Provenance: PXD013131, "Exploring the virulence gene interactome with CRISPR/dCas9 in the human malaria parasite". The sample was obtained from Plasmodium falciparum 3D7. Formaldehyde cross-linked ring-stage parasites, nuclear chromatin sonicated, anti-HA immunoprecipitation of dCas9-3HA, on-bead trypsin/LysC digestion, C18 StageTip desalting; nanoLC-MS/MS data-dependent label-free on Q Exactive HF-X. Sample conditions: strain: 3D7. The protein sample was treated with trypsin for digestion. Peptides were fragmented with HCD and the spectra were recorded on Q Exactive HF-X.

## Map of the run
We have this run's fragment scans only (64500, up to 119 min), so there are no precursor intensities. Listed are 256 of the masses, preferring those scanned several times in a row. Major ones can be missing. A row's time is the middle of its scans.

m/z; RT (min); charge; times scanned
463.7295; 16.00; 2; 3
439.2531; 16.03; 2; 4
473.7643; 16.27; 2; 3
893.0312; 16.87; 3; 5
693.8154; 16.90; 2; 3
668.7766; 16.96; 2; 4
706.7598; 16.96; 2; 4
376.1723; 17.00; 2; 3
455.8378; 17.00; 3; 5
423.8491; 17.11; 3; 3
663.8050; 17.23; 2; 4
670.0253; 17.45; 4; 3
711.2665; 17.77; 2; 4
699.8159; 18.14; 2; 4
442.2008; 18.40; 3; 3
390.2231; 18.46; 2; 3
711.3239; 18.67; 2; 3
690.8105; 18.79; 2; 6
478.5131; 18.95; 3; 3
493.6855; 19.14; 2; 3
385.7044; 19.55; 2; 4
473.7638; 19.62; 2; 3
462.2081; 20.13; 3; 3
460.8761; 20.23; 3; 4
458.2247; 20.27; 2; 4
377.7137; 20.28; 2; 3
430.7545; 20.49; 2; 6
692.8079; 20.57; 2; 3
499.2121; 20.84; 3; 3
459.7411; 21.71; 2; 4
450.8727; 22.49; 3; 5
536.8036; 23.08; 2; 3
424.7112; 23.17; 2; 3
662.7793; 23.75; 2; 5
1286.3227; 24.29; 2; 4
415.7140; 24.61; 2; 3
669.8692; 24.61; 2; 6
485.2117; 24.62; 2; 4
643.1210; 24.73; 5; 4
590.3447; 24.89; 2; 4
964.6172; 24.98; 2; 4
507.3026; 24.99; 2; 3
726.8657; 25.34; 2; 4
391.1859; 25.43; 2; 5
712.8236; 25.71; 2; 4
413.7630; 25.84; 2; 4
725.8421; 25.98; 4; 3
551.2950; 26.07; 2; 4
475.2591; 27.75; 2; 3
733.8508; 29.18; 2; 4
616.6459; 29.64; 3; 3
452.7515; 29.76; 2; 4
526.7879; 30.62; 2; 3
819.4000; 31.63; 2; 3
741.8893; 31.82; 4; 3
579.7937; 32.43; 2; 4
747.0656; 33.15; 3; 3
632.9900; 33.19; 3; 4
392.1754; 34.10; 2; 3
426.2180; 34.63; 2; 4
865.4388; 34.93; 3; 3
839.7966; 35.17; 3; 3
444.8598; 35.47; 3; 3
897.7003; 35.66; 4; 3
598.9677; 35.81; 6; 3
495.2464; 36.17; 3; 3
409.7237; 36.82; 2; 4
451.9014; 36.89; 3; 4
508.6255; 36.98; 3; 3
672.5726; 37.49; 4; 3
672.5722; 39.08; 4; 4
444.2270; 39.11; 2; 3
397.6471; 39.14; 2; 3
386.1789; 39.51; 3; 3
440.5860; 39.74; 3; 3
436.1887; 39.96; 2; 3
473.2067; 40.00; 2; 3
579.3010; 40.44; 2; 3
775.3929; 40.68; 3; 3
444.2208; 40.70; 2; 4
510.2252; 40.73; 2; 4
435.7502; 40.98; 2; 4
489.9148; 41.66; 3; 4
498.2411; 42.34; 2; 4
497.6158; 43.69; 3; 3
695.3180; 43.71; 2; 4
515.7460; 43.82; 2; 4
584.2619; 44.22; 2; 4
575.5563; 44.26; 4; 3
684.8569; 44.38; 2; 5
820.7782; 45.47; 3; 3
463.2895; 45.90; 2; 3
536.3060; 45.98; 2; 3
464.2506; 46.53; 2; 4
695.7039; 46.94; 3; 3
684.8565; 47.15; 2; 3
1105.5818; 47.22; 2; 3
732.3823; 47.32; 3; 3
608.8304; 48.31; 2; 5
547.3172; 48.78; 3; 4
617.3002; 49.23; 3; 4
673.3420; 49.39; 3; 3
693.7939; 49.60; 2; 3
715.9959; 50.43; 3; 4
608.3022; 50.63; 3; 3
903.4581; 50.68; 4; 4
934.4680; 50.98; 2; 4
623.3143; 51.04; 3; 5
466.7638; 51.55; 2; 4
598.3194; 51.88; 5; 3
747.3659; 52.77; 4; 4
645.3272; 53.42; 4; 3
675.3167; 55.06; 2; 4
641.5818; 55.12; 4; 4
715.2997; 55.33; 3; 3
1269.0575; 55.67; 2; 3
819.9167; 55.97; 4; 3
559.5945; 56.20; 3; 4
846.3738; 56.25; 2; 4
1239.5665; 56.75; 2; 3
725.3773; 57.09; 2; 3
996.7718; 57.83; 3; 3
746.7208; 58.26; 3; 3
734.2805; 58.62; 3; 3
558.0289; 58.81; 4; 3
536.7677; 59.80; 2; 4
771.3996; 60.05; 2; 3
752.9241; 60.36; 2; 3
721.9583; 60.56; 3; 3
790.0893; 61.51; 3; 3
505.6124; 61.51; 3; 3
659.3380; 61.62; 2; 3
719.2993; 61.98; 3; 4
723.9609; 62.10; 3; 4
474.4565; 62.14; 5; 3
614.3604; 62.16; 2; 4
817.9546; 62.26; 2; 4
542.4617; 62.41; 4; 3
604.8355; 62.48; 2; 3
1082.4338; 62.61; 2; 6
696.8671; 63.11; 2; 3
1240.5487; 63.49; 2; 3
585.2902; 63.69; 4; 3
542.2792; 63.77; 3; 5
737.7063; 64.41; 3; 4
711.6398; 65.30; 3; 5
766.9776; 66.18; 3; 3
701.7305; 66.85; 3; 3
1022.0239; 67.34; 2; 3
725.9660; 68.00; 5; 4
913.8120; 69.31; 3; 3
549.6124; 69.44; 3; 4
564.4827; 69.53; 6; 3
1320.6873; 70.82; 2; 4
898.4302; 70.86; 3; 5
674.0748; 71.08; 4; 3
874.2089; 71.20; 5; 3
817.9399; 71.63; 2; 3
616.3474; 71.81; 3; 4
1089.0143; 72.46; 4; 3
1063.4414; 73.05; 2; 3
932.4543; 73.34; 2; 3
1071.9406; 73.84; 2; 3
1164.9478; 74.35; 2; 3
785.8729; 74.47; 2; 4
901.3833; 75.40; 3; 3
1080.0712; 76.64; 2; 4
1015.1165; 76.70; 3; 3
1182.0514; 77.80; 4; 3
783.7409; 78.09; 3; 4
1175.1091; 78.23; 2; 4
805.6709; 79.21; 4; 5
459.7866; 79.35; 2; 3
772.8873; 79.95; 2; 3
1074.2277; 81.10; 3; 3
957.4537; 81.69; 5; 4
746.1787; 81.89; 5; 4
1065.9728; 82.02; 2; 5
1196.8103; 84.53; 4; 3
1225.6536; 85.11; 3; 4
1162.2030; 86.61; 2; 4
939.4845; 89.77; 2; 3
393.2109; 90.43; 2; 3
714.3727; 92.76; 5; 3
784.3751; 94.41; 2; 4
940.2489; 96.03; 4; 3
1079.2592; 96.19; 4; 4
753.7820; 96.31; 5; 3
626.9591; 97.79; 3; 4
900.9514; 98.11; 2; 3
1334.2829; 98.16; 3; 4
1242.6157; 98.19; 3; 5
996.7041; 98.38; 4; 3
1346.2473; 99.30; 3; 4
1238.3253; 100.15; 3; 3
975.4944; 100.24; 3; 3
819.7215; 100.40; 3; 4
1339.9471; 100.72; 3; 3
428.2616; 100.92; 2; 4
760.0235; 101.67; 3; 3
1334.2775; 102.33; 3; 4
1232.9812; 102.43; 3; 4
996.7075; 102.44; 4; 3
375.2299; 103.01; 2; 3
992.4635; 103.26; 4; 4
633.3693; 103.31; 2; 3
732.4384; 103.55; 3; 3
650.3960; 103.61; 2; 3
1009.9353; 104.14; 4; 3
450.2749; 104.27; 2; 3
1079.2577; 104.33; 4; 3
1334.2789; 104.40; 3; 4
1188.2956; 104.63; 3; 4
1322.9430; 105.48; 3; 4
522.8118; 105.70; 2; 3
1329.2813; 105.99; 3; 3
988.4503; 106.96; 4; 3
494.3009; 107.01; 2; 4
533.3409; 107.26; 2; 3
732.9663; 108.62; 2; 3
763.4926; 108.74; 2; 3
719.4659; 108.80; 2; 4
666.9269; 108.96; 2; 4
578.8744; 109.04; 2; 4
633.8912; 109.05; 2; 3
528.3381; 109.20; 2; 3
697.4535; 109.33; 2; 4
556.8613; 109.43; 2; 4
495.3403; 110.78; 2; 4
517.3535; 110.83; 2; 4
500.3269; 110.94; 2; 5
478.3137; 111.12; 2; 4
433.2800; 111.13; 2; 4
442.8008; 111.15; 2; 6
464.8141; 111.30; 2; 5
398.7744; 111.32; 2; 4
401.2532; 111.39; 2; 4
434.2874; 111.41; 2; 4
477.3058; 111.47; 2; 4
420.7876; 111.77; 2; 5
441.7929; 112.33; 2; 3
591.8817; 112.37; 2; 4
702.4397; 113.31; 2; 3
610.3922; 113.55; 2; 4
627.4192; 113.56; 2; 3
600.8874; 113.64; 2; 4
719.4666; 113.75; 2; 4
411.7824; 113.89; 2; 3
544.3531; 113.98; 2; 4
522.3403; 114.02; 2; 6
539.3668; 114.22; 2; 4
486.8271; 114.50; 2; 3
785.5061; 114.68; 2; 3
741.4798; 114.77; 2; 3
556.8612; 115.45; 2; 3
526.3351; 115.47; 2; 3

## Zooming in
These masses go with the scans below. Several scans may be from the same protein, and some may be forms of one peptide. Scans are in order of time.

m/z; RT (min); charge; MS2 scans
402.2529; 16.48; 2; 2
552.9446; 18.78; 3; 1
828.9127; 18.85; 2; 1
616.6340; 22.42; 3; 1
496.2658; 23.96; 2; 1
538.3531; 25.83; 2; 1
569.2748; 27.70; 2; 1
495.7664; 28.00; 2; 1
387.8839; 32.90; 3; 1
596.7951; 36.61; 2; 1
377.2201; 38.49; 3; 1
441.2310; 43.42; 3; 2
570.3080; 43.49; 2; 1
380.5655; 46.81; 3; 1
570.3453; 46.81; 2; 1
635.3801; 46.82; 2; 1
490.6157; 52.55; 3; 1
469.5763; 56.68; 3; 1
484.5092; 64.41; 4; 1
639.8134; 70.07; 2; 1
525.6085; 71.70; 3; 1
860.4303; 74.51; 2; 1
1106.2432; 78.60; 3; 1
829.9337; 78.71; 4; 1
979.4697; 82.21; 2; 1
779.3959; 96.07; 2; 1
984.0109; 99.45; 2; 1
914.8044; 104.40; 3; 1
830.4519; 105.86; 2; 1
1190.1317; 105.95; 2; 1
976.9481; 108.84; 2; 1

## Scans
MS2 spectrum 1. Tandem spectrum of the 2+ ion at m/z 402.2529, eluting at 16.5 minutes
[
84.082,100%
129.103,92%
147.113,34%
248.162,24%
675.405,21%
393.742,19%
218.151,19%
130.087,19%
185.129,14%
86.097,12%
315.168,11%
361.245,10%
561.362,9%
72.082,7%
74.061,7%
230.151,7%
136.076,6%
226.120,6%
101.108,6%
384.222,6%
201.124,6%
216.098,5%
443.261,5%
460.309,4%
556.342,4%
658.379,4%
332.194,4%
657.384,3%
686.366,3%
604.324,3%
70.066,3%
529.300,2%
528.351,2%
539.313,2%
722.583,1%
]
Ion assignments:
ion	m/z
V immonium	72.08
T immonium	74.06
K-NH3 immonium	84.08
L/I immonium	86.10
a1	101.11
y1-H2O	129.10
y1-NH3	130.09
y1	147.11
TV internal	201.12
NT internal	216.10
b2-NH3	226.12
y2-H2O	230.15
y2	248.16
NTV internal	315.17
y3	361.25
p-NH3++	393.74
b4	443.26
y4	460.31
a5	528.35
b5-NH3	539.31
b5	556.34
y5	561.36
b6	657.38
y6-NH3	658.38
y6	675.41
Top hit: KNTVITK
Confidence: 99%
Source protein: 60S ribosomal protein L38 (PF3D7_1130100, Q8II62)

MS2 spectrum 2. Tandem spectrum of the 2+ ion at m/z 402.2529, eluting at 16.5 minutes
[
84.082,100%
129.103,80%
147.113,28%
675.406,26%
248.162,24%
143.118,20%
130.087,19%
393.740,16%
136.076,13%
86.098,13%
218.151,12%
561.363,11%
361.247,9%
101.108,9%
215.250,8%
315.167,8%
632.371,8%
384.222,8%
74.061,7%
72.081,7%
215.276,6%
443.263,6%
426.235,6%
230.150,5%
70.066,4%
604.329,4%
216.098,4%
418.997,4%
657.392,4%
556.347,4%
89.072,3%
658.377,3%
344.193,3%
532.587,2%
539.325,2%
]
The same precursor as scan 1 and at about the same time. Recurring here: scan 1's b4, b5, b6, y1, y2, y3, y5 and y6.
Ion assignments:
ion	m/z
V immonium	72.08
T immonium	74.06
K-NH3 immonium	84.08
L/I immonium	86.10
a1	101.11
y1-H2O	129.10
y1-NH3	130.09
y1	147.11
y2-H2O	230.15
y2	248.16
NTV internal	315.17
b3	344.19
y3	361.25
p-NH3++	393.74
b4-NH3	426.24
b4	443.26
b5-NH3	539.33
b5	556.35
y5	561.36
b6	657.39
y6-NH3	658.38
y6	675.41
Top hit: KNTVITK
Confidence: 99%
Source protein: 60S ribosomal protein L38 (PF3D7_1130100, Q8II62)

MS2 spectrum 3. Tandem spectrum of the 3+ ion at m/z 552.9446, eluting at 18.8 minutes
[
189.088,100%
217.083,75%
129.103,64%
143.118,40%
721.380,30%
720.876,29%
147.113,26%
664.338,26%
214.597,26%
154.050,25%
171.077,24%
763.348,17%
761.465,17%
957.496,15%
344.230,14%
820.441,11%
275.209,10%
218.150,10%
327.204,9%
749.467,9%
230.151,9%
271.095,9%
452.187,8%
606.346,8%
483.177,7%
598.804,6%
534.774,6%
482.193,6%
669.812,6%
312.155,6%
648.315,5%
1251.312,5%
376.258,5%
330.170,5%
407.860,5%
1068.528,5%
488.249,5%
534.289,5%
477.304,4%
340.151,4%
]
Ion assignments:
ion	m/z
y1-H2O	129.10
y1	147.11
a2	189.09
b2	217.08
y4-H2O++	230.15
y2	275.21
b3-H2O	312.16
b3	330.17
y3	376.26
y4	477.30
y9-NH3++	534.77
y10-NH3++	598.80
y5	606.35
y11++	664.34
y12++	720.88
y12++ 13C	721.38
y7	820.44
y8	957.50
y9-NH3	1068.53
Top hit: SELNQQHDVETTKK
Confidence: 99%
Source protein: 40S ribosomal protein S6 (PF3D7_1342000, Q8IDR9)

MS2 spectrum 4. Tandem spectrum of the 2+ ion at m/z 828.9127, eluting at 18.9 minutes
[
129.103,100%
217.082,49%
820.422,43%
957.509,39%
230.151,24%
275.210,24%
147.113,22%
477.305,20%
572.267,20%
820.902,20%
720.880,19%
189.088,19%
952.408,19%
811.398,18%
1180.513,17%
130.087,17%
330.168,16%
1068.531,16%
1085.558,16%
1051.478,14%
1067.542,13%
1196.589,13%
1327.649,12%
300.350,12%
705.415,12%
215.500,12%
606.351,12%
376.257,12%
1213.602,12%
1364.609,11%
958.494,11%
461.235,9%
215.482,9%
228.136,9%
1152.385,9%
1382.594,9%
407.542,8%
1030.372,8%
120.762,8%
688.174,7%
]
Same neutral mass as scan 3, in a different charge state and at about the same time. Recurring here: that scan's b3, y1, y2, y3, y4, y5, y8 and y12++.
Ion assignments:
ion	m/z
y1-H2O	129.10
y1-NH3	130.09
y1	147.11
a2	189.09
b2	217.08
LN internal	228.14
TK internal	230.15
y2	275.21
b3	330.17
y3	376.26
y4	477.31
b5	572.27
y5	606.35
y6	705.42
y12++	720.88
b8	952.41
y8	957.51
b9	1051.48
y9-H2O	1067.54
y9-NH3	1068.53
y9	1085.56
b10	1180.51
y10-NH3	1196.59
y10	1213.60
y11	1327.65
b12-H2O	1364.61
b12	1382.59
Top hit: SELNQQHDVETTKK
Confidence: 99%
Source protein: 40S ribosomal protein S6 (PF3D7_1342000, Q8IDR9)

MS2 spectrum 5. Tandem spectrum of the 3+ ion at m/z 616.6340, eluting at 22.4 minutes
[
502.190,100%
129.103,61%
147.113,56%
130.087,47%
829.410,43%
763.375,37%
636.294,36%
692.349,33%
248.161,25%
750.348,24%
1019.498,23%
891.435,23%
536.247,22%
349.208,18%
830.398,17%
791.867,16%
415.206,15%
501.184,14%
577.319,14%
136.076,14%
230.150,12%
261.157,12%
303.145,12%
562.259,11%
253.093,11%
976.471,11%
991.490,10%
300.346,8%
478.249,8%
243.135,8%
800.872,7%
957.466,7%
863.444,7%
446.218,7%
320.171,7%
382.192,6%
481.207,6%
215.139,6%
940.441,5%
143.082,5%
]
Ion assignments:
ion	m/z
y1-H2O	129.10
y1-NH3	130.09
Y immonium	136.08
y1	147.11
EL-CO internal	215.14
y2-H2O	230.15
EL internal	243.14
y2	248.16
HD internal	253.09
b2-NH3	303.15
b2	320.17
y3	349.21
b6++	382.19
y7++	415.21
b7++	446.22
y4	478.25
HDVE internal	481.21
b4	536.25
y5	577.32
b10++	636.29
y6	692.35
b12++	750.35
b6	763.38
b13-H2O++	791.87
b13++	800.87
y7	829.41
a7	863.44
b7	891.44
y8-NH3	940.44
y8	957.47
b8	1019.50
Top hit: YRSELNQQHDVETTK
Confidence: 99%
Source protein: 40S ribosomal protein S6 (PF3D7_1342000, Q8IDR9)

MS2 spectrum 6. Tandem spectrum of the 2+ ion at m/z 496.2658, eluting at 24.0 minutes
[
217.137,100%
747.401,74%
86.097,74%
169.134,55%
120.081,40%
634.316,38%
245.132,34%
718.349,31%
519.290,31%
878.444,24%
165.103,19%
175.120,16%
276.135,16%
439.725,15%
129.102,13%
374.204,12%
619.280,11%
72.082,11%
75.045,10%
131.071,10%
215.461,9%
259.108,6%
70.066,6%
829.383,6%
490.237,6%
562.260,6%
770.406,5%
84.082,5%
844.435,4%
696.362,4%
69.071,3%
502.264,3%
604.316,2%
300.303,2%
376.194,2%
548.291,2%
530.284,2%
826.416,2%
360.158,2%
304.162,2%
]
Ion assignments:
ion	m/z
K-NH3 immonium	84.08
L/I immonium	86.10
y1	175.12
a2	217.14
b2	245.13
y2	304.16
MLD internal	360.16
y6++	374.20
y7++	439.73
y4-NH3	502.26
y4	519.29
y5	634.32
y6	747.40
y7	878.44
Top hit: IMLDSKER
Confidence: 99%
Source protein: 40S ribosomal protein S7 (PF3D7_1302800, Q8IET7)
Likely co-fragmented peptide: FQVENSNR (2+, m/z 497.24): b2 276.14, y3 376.19, y4 490.24, y5 619.28, y6 718.35

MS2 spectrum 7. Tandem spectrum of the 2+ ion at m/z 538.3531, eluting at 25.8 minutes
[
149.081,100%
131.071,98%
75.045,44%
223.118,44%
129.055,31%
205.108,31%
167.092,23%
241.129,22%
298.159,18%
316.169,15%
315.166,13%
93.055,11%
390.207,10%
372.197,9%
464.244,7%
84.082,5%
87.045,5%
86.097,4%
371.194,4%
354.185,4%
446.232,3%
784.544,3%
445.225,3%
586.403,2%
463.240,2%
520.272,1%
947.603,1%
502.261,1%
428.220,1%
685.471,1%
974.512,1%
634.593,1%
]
Ion assignments:
ion	m/z
K-NH3 immonium	84.08
L/I immonium	86.10
y5	586.40
y6	685.47
y7	784.54
y8	947.60
Top hit: KYVVLVAKR
Confidence: 80%
Source protein: 40S ribosomal protein S7 (PF3D7_1302800, Q8IET7), if the peptide is right

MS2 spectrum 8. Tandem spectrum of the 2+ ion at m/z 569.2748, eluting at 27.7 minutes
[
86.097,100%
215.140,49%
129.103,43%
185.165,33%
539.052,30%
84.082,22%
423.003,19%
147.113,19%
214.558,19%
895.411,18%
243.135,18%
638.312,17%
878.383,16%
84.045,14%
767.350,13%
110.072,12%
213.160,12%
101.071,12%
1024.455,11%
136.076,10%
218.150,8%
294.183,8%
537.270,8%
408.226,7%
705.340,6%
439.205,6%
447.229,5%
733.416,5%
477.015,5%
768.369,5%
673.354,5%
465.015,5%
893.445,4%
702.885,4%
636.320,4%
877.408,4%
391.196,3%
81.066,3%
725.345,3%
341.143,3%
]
Ion assignments:
ion	m/z
E-H2O immonium	84.05
K-NH3 immonium	84.08
L/I immonium	86.10
Q immonium	101.07
y1-H2O	129.10
y1	147.11
a2	215.14
b2	243.14
y2	294.18
y3-NH3	391.20
y3	408.23
y7-H2O++	439.21
y4	537.27
y5	638.31
y6	767.35
y7-H2O	877.41
y7-NH3	878.38
y7	895.41
y8	1024.46
Top hit: IEQETENFK
Confidence: 99%
Source protein: Multiprotein-bridging factor 1, putative (PF3D7_1128200, Q8II81)

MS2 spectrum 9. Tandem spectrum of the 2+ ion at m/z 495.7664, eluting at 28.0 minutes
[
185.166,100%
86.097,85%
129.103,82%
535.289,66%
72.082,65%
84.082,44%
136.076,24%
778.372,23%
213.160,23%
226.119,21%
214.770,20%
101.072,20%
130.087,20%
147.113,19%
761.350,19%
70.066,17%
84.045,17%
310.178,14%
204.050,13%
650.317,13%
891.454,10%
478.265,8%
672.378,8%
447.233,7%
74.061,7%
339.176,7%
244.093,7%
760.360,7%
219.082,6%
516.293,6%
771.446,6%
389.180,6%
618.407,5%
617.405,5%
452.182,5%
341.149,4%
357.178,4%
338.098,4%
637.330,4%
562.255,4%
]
Ion assignments:
ion	m/z
P immonium	70.07
V immonium	72.08
Q-NH3 immonium	84.05
K-NH3 immonium	84.08
L/I immonium	86.10
Q immonium	101.07
y1-H2O	129.10
y1-NH3	130.09
Y immonium	136.08
y1	147.11
a2	185.17
b2	213.16
PQ internal	226.12
QD internal	244.09
y2	310.18
QDP internal	341.15
LQD internal	357.18
y4	535.29
y5	650.32
y6-H2O	760.36
y6-NH3	761.35
y6	778.37
y7	891.45
Top hit: VLQDPQYK
Confidence: 99%
Source protein: Glycogen synthase kinase 3 (PF3D7_0312400, O77344)

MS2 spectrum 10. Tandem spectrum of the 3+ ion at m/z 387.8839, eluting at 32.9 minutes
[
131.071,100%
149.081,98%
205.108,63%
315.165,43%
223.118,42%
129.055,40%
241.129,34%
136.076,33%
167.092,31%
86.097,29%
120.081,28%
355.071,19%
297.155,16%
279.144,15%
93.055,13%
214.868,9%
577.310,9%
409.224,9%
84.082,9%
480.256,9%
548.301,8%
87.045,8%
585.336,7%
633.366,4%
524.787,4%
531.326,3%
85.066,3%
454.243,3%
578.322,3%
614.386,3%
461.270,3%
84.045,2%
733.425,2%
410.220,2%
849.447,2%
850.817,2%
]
Ion assignments:
ion	m/z
L/I immonium	86.10
F immonium	120.08
y3	409.22
y4	480.26
y9++	524.79
y5	577.31
b5	585.34
Top hit: IDRVTPAFSR
Confidence: 90%
Source protein: Multiprotein-bridging factor 1, putative (PF3D7_1128200, Q8II81)

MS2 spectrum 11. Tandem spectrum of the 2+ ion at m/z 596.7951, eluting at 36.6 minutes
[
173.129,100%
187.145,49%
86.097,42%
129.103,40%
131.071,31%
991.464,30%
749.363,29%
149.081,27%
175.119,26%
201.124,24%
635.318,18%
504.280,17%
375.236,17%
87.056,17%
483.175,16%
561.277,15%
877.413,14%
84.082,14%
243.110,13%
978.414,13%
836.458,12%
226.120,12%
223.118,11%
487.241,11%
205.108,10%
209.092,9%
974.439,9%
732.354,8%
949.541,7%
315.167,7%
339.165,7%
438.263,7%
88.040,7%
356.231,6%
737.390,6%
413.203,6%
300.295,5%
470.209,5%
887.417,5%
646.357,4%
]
Ion assignments: -
Top hit: none found

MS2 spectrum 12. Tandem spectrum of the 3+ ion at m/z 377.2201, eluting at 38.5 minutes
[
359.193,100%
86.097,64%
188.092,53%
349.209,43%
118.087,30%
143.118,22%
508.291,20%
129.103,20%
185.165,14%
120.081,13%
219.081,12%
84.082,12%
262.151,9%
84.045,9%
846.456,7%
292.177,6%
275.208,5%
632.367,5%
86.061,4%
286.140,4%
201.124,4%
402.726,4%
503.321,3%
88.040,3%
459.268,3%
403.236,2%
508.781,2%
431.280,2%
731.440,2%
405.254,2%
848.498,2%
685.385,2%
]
Ion assignments:
ion	m/z
E-H2O immonium	84.05
K-NH3 immonium	84.08
L/I immonium	86.10
D immonium	88.04
y1-H2O	129.10
a2	143.12
y2	275.21
GID internal	286.14
y4	503.32
y9++	508.78
y5	632.37
y6	731.44
y7	846.46
Top hit: LGIDVEVEKK
Confidence: 99%
Source protein: Multiprotein-bridging factor 1, putative (PF3D7_1128200, Q8II81)

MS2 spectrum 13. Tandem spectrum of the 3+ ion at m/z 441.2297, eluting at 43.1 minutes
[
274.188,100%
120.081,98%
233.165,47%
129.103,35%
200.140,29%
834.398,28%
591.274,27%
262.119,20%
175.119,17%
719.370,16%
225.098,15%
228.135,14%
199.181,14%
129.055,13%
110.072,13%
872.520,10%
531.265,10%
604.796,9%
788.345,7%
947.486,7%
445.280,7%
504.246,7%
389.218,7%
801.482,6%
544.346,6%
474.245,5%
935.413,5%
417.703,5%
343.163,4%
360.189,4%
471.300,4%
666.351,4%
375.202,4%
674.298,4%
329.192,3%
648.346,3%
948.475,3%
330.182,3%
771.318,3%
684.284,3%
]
Ion assignments:
ion	m/z
F immonium	120.08
y1	175.12
NL-CO internal	200.14
NL internal	228.14
a2	233.17
FN internal	262.12
y2	274.19
NLD internal	343.16
y6++	360.19
b3	375.20
y3	389.22
y7++	417.70
y8++	474.25
y4	504.25
y9++	531.27
y5	591.27
y10++	604.80
y6	719.37
y7	834.40
y8	947.49
Top hit: LFNLDKSDDVR
Confidence: 99%
Source protein: 40S ribosomal protein S6 (PF3D7_1342000, Q8IDR9)
Likely co-fragmented peptide: LISHAGSLVNLAK (3+, m/z 441.60): y4 445.28, y5 544.35, y8 801.48, y9 872.52

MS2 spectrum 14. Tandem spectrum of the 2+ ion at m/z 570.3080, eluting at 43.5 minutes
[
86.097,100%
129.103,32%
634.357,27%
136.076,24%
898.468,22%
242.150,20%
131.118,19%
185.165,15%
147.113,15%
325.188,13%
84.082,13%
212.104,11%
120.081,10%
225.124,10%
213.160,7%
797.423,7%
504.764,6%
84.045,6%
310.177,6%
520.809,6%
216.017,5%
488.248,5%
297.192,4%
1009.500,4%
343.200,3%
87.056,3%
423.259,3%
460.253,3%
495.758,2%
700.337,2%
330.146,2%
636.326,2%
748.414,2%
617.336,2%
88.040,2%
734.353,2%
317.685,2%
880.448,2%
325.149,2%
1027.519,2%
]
Ion assignments:
ion	m/z
Q-NH3 immonium	84.05
K-NH3 immonium	84.08
L/I immonium	86.10
N immonium	87.06
y1-H2O	129.10
Y immonium	136.08
y1	147.11
PN internal	212.10
b2-NH3	225.12
b2	242.15
y2	310.18
y5++	317.69
b3-H2O	325.19
b3	343.20
y3	423.26
b4-H2O	488.25
y8-H2O++	504.76
y5-NH3	617.34
y5	634.36
b6-NH3	700.34
y6	797.42
y7	898.47
y8-NH3	1009.50
Top hit: IQTYPNIYK
Confidence: 99%
Source protein: Mitochondrial phosphate carrier protein (PF3D7_1202200, Q8I623)

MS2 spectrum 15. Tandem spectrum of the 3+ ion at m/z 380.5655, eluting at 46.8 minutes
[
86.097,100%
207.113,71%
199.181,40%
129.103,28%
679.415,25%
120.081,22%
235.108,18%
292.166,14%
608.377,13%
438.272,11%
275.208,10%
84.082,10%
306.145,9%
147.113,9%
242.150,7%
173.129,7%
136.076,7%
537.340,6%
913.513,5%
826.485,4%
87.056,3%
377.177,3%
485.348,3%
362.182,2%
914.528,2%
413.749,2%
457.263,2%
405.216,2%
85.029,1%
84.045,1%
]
Ion assignments:
ion	m/z
K-NH3 immonium	84.08
L/I immonium	86.10
F immonium	120.08
y1-H2O	129.10
Y immonium	136.08
y1	147.11
a2	199.18
SF-CO internal	207.11
SF internal	235.11
AAV internal	242.15
y2	275.21
YK internal	292.17
SFA internal	306.15
AAVY internal	405.22
y7++	413.75
y3	438.27
y8++	457.26
y4	537.34
y5	608.38
y6	679.42
y7	826.49
y8	913.51
Top hit: LISFAAVYKK
Confidence: 99%
Source protein: 40S ribosomal protein S7 (PF3D7_1302800, Q8IET7)

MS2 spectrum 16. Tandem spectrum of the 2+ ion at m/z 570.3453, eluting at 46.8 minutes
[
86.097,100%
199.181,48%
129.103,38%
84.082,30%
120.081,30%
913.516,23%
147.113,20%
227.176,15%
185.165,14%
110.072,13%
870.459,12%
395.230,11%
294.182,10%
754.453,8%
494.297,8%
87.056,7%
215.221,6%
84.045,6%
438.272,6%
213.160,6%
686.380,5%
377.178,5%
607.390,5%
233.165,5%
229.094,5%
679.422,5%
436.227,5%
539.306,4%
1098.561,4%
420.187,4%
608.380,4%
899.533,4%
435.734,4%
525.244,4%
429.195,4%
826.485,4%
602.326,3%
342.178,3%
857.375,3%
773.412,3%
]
Same neutral mass as scan 15, in a different charge state and at about the same time. The peaks in common include scan 15's y1, y3, y5, y6, y7 and y8.
Ion assignments:
ion	m/z
K-NH3 immonium	84.08
L/I immonium	86.10
F immonium	120.08
y1-H2O	129.10
y1	147.11
a2	199.18
b2	227.18
y3	438.27
y5	608.38
y6	679.42
y7	826.49
y8	913.52
Top hit: LISFAAVYKK
Confidence: 99%
Source protein: 40S ribosomal protein S7 (PF3D7_1302800, Q8IET7)
Likely co-fragmented peptide: KGSDHSTGSVFIVTFK (3+, m/z 570.63): y2 294.18, y3 395.23, y4 494.30, b5 525.24, y6 754.45, b9 857.38

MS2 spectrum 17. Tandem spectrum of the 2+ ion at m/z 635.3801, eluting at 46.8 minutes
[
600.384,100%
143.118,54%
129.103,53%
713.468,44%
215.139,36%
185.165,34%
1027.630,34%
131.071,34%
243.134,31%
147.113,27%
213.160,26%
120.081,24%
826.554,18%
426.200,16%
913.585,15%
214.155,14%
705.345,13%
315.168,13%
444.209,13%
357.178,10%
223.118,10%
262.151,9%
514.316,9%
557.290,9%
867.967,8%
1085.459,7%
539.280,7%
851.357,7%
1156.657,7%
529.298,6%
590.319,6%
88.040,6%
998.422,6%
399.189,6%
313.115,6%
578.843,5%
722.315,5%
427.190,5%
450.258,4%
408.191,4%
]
Ion assignments:
ion	m/z
a2	215.14
b2	243.13
NSL internal	315.17
b3	357.18
b4-H2O	426.20
b4	444.21
y9++	514.32
a5	529.30
b5-H2O	539.28
b5	557.29
y10++	578.84
y5	600.38
y6	713.47
y7	826.55
y8	913.59
y9	1027.63
y10	1156.66
Top hit: IENSLLPSLKR
Confidence: 99%
Source protein: 60S ribosomal protein L38 (PF3D7_1130100, Q8II62)

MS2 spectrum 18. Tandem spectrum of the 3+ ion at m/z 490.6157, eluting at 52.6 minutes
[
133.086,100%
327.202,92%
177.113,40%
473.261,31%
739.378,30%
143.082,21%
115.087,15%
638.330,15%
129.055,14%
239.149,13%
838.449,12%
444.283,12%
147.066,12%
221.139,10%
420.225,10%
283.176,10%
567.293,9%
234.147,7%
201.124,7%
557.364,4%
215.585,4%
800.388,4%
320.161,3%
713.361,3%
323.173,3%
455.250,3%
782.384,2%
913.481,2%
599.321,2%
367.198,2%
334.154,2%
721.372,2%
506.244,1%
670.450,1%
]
Ion assignments:
ion	m/z
y4	444.28
y5	557.36
b5	599.32
y6	670.45
b6	713.36
b7-H2O	782.38
b7	800.39
b8	913.48
Top hit: AERIENSLLPSLK
Confidence: 90%
Source protein: 60S ribosomal protein L38 (PF3D7_1130100, Q8II62)

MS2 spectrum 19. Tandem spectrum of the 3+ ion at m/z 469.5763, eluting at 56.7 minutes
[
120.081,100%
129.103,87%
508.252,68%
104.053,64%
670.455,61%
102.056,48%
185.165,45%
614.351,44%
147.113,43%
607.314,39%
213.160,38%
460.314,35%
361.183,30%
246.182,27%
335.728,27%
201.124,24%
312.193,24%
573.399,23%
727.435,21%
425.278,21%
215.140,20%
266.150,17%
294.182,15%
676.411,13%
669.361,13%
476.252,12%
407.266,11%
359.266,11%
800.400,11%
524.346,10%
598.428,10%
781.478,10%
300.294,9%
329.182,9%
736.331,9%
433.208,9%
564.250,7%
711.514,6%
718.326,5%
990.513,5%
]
Ion assignments:
ion	m/z
M immonium	104.05
F immonium	120.08
y3	361.18
VFAD internal	433.21
y4	508.25
b5	669.36
b6	800.40
Top hit: KYLYTMVFADR
Confidence: 90%
Source protein: 60S ribosomal protein L38 (PF3D7_1130100, Q8II62)
Likely co-fragmented peptide: AKEFMEPLTLVK (3+, m/z 469.26): y1 147.11, y2 246.18, b3 329.18, y3 359.27, y4 460.31, b4 476.25, y5 573.40, y6 670.46, b6 736.33

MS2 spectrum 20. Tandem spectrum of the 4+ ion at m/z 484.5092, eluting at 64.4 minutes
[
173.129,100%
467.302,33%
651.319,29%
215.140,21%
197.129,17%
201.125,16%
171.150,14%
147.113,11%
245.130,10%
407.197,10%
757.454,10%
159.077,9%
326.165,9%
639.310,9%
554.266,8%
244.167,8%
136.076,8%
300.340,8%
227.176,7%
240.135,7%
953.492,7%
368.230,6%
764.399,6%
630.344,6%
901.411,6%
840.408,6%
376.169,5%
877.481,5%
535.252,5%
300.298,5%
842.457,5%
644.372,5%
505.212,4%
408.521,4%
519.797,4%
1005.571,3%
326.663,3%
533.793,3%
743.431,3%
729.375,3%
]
Ion assignments:
ion	m/z
y1	147.11
a2	173.13
b2	201.13
LL internal	227.18
PF internal	245.13
y5++	326.17
PFM internal	376.17
y3	407.20
PFME internal	505.21
y4	554.27
y5	651.32
y6	764.40
y7	877.48
y8	1005.57
Top hit: SIEIDDEKKLLPFMEK
Confidence: 99%
Source protein: 40S ribosomal protein S6 (PF3D7_1342000, Q8IDR9)

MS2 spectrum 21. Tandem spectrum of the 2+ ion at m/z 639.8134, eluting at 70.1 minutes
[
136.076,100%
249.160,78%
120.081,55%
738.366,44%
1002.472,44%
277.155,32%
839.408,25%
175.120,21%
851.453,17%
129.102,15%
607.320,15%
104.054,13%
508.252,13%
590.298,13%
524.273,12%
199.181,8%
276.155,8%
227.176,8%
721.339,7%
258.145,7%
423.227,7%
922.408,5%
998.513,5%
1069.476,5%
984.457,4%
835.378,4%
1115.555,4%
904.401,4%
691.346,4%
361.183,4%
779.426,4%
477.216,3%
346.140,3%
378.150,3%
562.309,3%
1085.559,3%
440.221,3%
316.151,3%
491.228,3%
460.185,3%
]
Ion assignments:
ion	m/z
M immonium	104.05
F immonium	120.08
Y immonium	136.08
y1	175.12
a2	249.16
b2	277.16
y3	361.18
b3	440.22
y4-NH3	491.23
y4	508.25
y5-NH3	590.30
y5	607.32
y6-NH3	721.34
y6	738.37
y7	839.41
y8-H2O	984.46
y8	1002.47
y9	1115.56
Top hit: YLYTMVFADR
Confidence: 99%
Source protein: 60S ribosomal protein L38 (PF3D7_1130100, Q8II62)
Likely co-fragmented peptide: KSM(+15.99)NIMNSFLVDTFEK (3+, m/z 640.65): y2 276.16, y3 423.23, b4 477.22, y4 524.27, b7 835.38, y7 851.45, b8 922.41, y8 998.51, b9 1069.48, y9 1085.56

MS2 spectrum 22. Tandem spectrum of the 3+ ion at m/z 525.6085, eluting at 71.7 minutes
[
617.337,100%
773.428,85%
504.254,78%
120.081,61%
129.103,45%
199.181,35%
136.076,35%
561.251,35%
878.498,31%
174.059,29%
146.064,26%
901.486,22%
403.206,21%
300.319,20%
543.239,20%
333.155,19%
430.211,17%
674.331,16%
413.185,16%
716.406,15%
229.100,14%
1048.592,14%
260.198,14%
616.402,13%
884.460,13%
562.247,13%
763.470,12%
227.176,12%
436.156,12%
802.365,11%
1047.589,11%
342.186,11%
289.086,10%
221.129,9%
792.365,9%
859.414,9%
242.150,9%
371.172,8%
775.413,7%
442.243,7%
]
Ion assignments:
ion	m/z
F immonium	120.08
PM internal	229.10
IQ internal	242.15
b3	333.16
PMI internal	342.19
y3	403.21
b4-NH3	413.19
b4	430.21
y8-H2O++	442.24
y4	504.25
b5-H2O	543.24
b5	561.25
y5	617.34
b6	674.33
y6	716.41
y7	773.43
b8	859.41
y8-NH3	884.46
y8	901.49
Top hit: QGFPMIQGVLTNNR
Confidence: 99%
Source protein: 40S ribosomal protein S6 (PF3D7_1342000, Q8IDR9)

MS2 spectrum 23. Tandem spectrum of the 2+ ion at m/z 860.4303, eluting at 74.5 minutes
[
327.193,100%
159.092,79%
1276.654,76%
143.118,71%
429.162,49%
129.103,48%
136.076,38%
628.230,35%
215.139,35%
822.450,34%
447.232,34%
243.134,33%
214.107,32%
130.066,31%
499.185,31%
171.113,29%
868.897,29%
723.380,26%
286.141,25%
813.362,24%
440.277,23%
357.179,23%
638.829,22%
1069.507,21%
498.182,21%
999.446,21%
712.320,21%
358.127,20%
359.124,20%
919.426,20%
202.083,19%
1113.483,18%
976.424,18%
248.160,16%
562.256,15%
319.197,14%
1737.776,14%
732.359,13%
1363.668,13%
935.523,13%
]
Ion assignments:
ion	m/z
a2	215.14
b2	243.13
b3	357.18
SPED internal	429.16
y11++	638.83
y6	723.38
y7	822.45
y8	935.52
y11	1276.65
y12	1363.67
Top hit: IENSPEDIVNSSLFR
Confidence: 90%
Source protein: Ribosomal RNA-processing protein 8 (PF3D7_0925200, Q8I2Q6)

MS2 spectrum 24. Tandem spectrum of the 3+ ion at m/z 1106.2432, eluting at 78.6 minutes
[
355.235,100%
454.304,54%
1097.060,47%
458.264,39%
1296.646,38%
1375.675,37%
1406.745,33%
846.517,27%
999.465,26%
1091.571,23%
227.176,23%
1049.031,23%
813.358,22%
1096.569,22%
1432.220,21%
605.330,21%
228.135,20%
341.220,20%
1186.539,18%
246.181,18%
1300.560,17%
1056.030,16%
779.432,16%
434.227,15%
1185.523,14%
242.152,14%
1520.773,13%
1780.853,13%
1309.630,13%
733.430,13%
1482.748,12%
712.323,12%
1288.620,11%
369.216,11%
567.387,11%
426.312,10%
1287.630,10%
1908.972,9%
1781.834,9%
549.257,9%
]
Ion assignments:
ion	m/z
b2	227.18
QV internal	228.14
IQ internal	242.15
y2	246.18
IQV internal	341.22
b3	355.24
LGTP internal	369.22
a4	426.31
b4	454.30
y4	458.26
b5	567.39
y5	605.33
y6	733.43
y7	846.52
y22-H2O++	1287.63
y22++	1296.65
y24++	1375.68
y12	1406.75
y25++	1432.22
y13	1520.77
y15	1780.85
y16	1908.97
Top hit: IIQVLGTPTEDQLKEMNPNYADIKFPDVK
Confidence: 99%
Source protein: Glycogen synthase kinase 3 (PF3D7_0312400, O77344)

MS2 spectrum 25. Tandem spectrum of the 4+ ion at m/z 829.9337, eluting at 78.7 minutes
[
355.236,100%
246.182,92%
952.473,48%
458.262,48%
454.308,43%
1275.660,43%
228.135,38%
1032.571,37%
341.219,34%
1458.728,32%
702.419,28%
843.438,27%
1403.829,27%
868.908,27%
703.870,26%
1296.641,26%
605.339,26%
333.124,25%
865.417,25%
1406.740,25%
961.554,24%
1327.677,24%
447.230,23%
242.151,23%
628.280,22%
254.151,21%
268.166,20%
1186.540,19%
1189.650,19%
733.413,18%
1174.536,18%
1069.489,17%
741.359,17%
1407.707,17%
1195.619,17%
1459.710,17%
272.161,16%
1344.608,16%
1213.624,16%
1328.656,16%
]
Same neutral mass as scan 24, in a different charge state and at about the same time. Recurring here: that scan's b3, b4, y2, y4, y5, y6, y12 and y22++.
Ion assignments:
ion	m/z
QV internal	228.14
IQ internal	242.15
y2	246.18
LGT-H2O internal	254.15
LGT internal	272.16
IQV internal	341.22
b3	355.24
b4	454.31
y4	458.26
y5	605.34
y12++	703.87
y6	733.41
y8	961.55
y9	1032.57
y10	1195.62
y22++	1296.64
y12	1406.74
Top hit: IIQVLGTPTEDQLKEMNPNYADIKFPDVK
Confidence: 90%
Source protein: Glycogen synthase kinase 3 (PF3D7_0312400, O77344)

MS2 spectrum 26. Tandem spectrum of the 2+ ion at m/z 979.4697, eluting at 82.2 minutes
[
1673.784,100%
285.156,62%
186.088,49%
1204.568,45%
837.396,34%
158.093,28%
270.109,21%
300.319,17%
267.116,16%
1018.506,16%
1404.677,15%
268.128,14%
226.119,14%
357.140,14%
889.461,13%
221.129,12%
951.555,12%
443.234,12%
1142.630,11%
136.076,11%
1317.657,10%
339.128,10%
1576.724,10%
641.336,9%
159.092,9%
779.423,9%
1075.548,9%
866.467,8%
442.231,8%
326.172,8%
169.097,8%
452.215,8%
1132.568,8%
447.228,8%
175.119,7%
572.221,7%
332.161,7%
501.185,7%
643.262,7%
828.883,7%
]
Ion assignments:
ion	m/z
Y immonium	136.08
a2	158.09
y1	175.12
b2	186.09
b3-NH3	268.13
PGD internal	270.11
b3	285.16
PGDS internal	357.14
y5	641.34
y15-NH3++	828.88
y15++	837.40
y7	889.46
y8	1018.51
y10	1204.57
y11	1317.66
y12	1404.68
y14	1576.72
y15	1673.78
Top hit: NAVPGDSIGEEFTGYVFR
Confidence: 99%
Source protein: 40S ribosomal protein S6 (PF3D7_1342000, Q8IDR9)

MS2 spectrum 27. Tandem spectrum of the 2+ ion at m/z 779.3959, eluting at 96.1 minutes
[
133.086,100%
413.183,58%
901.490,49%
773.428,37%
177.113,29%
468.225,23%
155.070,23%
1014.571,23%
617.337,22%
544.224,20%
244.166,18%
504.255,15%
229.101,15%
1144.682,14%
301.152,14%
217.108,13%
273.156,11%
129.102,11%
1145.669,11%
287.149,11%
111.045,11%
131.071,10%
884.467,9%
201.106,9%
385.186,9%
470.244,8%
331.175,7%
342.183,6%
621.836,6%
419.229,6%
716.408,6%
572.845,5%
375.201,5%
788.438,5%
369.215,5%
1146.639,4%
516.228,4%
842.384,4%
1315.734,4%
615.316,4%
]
Against scan 22, this peptide measures about 17.03 Da lighter. Recurring here: scan 22's y4, y5, y6, y7 and y8. Moved by the same mass: that scan's b4 to 413.18, b5 to 544.22, b8 to 842.38.
Ion assignments:
ion	m/z
PMI internal	342.18
a4	385.19
b4	413.18
PMIQ internal	470.24
y4	504.26
a5	516.23
b5	544.22
y5	617.34
y11++	621.84
y6	716.41
y7	773.43
b8	842.38
y8-NH3	884.47
y8	901.49
y9	1014.57
Top hit: (-17.03)-QGFPMIQGVLTNNR
Confidence: 99%
Source protein: 40S ribosomal protein S6 (PF3D7_1342000, Q8IDR9)

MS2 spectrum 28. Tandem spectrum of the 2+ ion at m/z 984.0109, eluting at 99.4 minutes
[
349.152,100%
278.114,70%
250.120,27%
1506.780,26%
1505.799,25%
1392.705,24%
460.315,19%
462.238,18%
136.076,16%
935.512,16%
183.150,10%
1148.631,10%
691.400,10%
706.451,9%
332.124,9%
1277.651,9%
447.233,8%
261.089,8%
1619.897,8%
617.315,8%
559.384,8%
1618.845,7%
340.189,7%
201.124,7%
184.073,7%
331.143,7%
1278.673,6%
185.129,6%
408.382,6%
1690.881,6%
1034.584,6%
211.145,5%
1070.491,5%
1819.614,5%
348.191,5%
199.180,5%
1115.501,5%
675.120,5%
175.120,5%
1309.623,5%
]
Ion assignments:
ion	m/z
Y immonium	136.08
AI internal	185.13
SL internal	201.12
a2	250.12
b2-NH3	261.09
b2	278.11
b3-H2O	331.14
b3-NH3	332.12
YAI internal	348.19
b3	349.15
y4	460.32
b4	462.24
y5	559.38
y6	706.45
y8	935.51
y9	1034.58
y10	1148.63
y11	1277.65
y12	1392.71
y13	1505.80
y14	1618.85
Top hit: NYAILDENVNDFVSLLK
Confidence: 99%
Source protein: Uncharacterized J domain-containing protein PF3D7_1401100 (PF14_0013, Q8IM77)

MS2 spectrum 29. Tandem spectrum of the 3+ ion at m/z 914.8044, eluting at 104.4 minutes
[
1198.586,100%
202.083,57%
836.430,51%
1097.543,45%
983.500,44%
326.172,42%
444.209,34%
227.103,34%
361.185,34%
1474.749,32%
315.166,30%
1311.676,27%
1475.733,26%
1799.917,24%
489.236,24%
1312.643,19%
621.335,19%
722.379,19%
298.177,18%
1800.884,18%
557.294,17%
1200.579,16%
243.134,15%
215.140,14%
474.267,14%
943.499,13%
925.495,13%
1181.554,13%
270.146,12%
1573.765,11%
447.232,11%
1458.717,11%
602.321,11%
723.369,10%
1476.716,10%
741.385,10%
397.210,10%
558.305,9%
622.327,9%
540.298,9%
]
Ion assignments:
ion	m/z
b2	202.08
IT internal	215.14
PE internal	227.10
IE internal	243.13
b3	315.17
PEV internal	326.17
y3	361.19
APEV internal	397.21
b4	444.21
y4	474.27
PEVY internal	489.24
b5	557.29
PEVYI internal	602.32
y5	621.34
y6	722.38
b7-H2O	741.39
y7	836.43
b9-H2O	925.50
b9	943.50
y8	983.50
y9	1097.54
y10-NH3	1181.55
y10	1198.59
y11	1311.68
y12	1474.75
y15	1799.92
Top hit: SNIEITTLAPEVYITNFNTFIGER
Confidence: 99%
Source protein: Ribosome production factor 1, putative (PF3D7_0921800, C0H549)

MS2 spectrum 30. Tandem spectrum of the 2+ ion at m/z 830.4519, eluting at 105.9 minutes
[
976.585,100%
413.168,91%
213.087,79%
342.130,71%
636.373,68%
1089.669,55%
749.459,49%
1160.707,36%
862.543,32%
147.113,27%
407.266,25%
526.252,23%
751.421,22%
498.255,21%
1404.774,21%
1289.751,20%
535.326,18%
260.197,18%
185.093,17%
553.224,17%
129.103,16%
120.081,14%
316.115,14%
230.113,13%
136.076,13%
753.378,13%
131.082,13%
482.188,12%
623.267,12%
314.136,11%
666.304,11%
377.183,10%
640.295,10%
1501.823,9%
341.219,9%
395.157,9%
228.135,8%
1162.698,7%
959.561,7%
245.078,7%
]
Ion assignments:
ion	m/z
F immonium	120.08
y1-H2O	129.10
a2	131.08
y1	147.11
PD-CO internal	185.09
PD internal	213.09
a3	228.14
TQ internal	230.11
DE internal	245.08
y2	260.20
TPD internal	314.14
DEA internal	316.12
INL internal	341.22
PDE internal	342.13
TQF internal	377.18
y3	407.27
PDEA internal	413.17
b5-H2O	482.19
PDEAI internal	526.25
y4	535.33
b6-H2O	553.22
y5	636.37
PDEAIN internal	640.30
y6	749.46
y13++	751.42
y7	862.54
y8-NH3	959.56
y8	976.59
y9	1089.67
y10	1160.71
y11	1289.75
y12	1404.77
y13	1501.82
Top hit: GTPDEAINLITQFLK
Confidence: 99%
Source protein: Glycogen synthase kinase 3 (PF3D7_0312400, O77344)

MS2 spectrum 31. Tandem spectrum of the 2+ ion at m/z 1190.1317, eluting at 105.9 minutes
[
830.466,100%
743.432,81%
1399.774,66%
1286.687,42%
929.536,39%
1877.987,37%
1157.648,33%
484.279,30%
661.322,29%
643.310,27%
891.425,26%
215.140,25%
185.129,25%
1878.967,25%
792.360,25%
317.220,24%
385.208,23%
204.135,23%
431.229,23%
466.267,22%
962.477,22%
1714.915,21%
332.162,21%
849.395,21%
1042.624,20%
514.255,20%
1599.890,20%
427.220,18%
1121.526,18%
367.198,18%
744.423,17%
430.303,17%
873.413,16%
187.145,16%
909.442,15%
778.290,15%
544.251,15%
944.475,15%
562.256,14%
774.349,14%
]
Ion assignments:
ion	m/z
a2	187.15
y2	204.14
b2	215.14
y3	317.22
b4-H2O	385.21
PSEI internal	427.22
y4	430.30
b5-H2O	484.28
y7	743.43
y8	830.47
b8-H2O	849.40
y9	929.54
b9-H2O	962.48
y10	1042.62
y11	1157.65
y12	1286.69
y13	1399.77
y15	1599.89
y16	1714.92
y17	1877.99
Top hit: TLTSVYDSILEDIVSPSEIIGK
Confidence: 99%
Source protein: 40S ribosomal protein S7 (PF3D7_1302800, Q8IET7)

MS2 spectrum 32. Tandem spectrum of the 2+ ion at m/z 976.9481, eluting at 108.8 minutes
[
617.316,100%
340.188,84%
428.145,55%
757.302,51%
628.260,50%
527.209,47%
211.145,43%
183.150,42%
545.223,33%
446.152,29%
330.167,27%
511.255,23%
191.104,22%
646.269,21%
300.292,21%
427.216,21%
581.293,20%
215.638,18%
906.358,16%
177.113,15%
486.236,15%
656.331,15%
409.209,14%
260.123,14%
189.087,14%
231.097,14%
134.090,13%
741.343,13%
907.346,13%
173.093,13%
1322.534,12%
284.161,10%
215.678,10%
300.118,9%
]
Ion assignments: -
Top hit: none found

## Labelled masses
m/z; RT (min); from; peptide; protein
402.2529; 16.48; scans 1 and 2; KNTVITK; 60S ribosomal protein L38 (Q8II62)
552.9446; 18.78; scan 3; SELNQQHDVETTKK; 40S ribosomal protein S6 (Q8IDR9)
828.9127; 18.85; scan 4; SELNQQHDVETTKK; 40S ribosomal protein S6 (Q8IDR9)
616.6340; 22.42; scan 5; YRSELNQQHDVETTK; 40S ribosomal protein S6 (Q8IDR9)
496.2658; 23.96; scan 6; IMLDSKER; 40S ribosomal protein S7 (Q8IET7)
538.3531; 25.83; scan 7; KYVVLVAKR (uncertain); 40S ribosomal protein S7 (Q8IET7), if the peptide is right
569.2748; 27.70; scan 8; IEQETENFK; Multiprotein-bridging factor 1, putative (Q8II81)
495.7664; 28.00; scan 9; VLQDPQYK; Glycogen synthase kinase 3 (O77344)
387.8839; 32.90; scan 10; IDRVTPAFSR; Multiprotein-bridging factor 1, putative (Q8II81)
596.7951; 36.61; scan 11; unassigned; -
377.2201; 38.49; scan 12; LGIDVEVEKK; Multiprotein-bridging factor 1, putative (Q8II81)
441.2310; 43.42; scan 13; LFNLDKSDDVR; 40S ribosomal protein S6 (Q8IDR9)
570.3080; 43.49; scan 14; IQTYPNIYK; Mitochondrial phosphate carrier protein (Q8I623)
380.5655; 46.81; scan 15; LISFAAVYKK; 40S ribosomal protein S7 (Q8IET7)
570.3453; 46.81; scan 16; LISFAAVYKK; 40S ribosomal protein S7 (Q8IET7)
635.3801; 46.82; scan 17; IENSLLPSLKR; 60S ribosomal protein L38 (Q8II62)
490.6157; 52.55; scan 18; AERIENSLLPSLK; 60S ribosomal protein L38 (Q8II62)
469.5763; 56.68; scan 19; KYLYTMVFADR; 60S ribosomal protein L38 (Q8II62)
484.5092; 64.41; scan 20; SIEIDDEKKLLPFMEK; 40S ribosomal protein S6 (Q8IDR9)
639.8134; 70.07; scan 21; YLYTMVFADR; 60S ribosomal protein L38 (Q8II62)
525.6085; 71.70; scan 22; QGFPMIQGVLTNNR; 40S ribosomal protein S6 (Q8IDR9)
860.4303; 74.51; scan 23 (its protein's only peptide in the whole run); IENSPEDIVNSSLFR; Ribosomal RNA-processing protein 8 (Q8I2Q6) (rests on one peptide)
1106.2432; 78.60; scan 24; IIQVLGTPTEDQLKEMNPNYADIKFPDVK; Glycogen synthase kinase 3 (O77344)
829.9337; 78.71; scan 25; IIQVLGTPTEDQLKEMNPNYADIKFPDVK; Glycogen synthase kinase 3 (O77344)
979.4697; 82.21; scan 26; NAVPGDSIGEEFTGYVFR; 40S ribosomal protein S6 (Q8IDR9)
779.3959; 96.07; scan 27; (-17.03)-QGFPMIQGVLTNNR; 40S ribosomal protein S6 (Q8IDR9)
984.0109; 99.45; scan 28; NYAILDENVNDFVSLLK; PF14_0013
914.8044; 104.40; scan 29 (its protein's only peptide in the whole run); SNIEITTLAPEVYITNFNTFIGER; Ribosome production factor 1, putative (C0H549) (rests on one peptide)
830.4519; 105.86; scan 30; GTPDEAINLITQFLK; Glycogen synthase kinase 3 (O77344)
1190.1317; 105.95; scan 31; TLTSVYDSILEDIVSPSEIIGK; 40S ribosomal protein S7 (Q8IET7)
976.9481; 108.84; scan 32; unassigned; -

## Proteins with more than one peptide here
- Scans 1, 2, 17, 18, 19 and 21: 5 peptides of 60S ribosomal protein L38 (PF3D7_1130100, Q8II62). These scans cover residues 34-40, 47-57 and 60-73 of its 87 residues.
- Scans 3, 4, 5, 13, 20, 22, 26 and 27: 6 peptides of 40S ribosomal protein S6 (PF3D7_1342000, Q8IDR9). These scans cover residues 15-30, 34-51, 59-72, 144-154 and 215-230 of its 306 residues.
- Scans 6, 15, 16 and 31: 3 peptides of 40S ribosomal protein S7 (PF3D7_1302800, Q8IET7). These scans cover residues 118-139, 153-160 and 169-178 of its 194 residues. Scan 7 may belong here too.
- Scans 8, 10 and 12: 3 peptides of Multiprotein-bridging factor 1, putative (PF3D7_1128200, Q8II81). These scans cover residues 29-38 and 59-77 of its 136 residues.
- Scans 9, 24, 25 and 30: 3 peptides of Glycogen synthase kinase 3 (PF3D7_0312400, O77344). These scans cover residues 98-105, 282-310 and 321-335 of its 440 residues.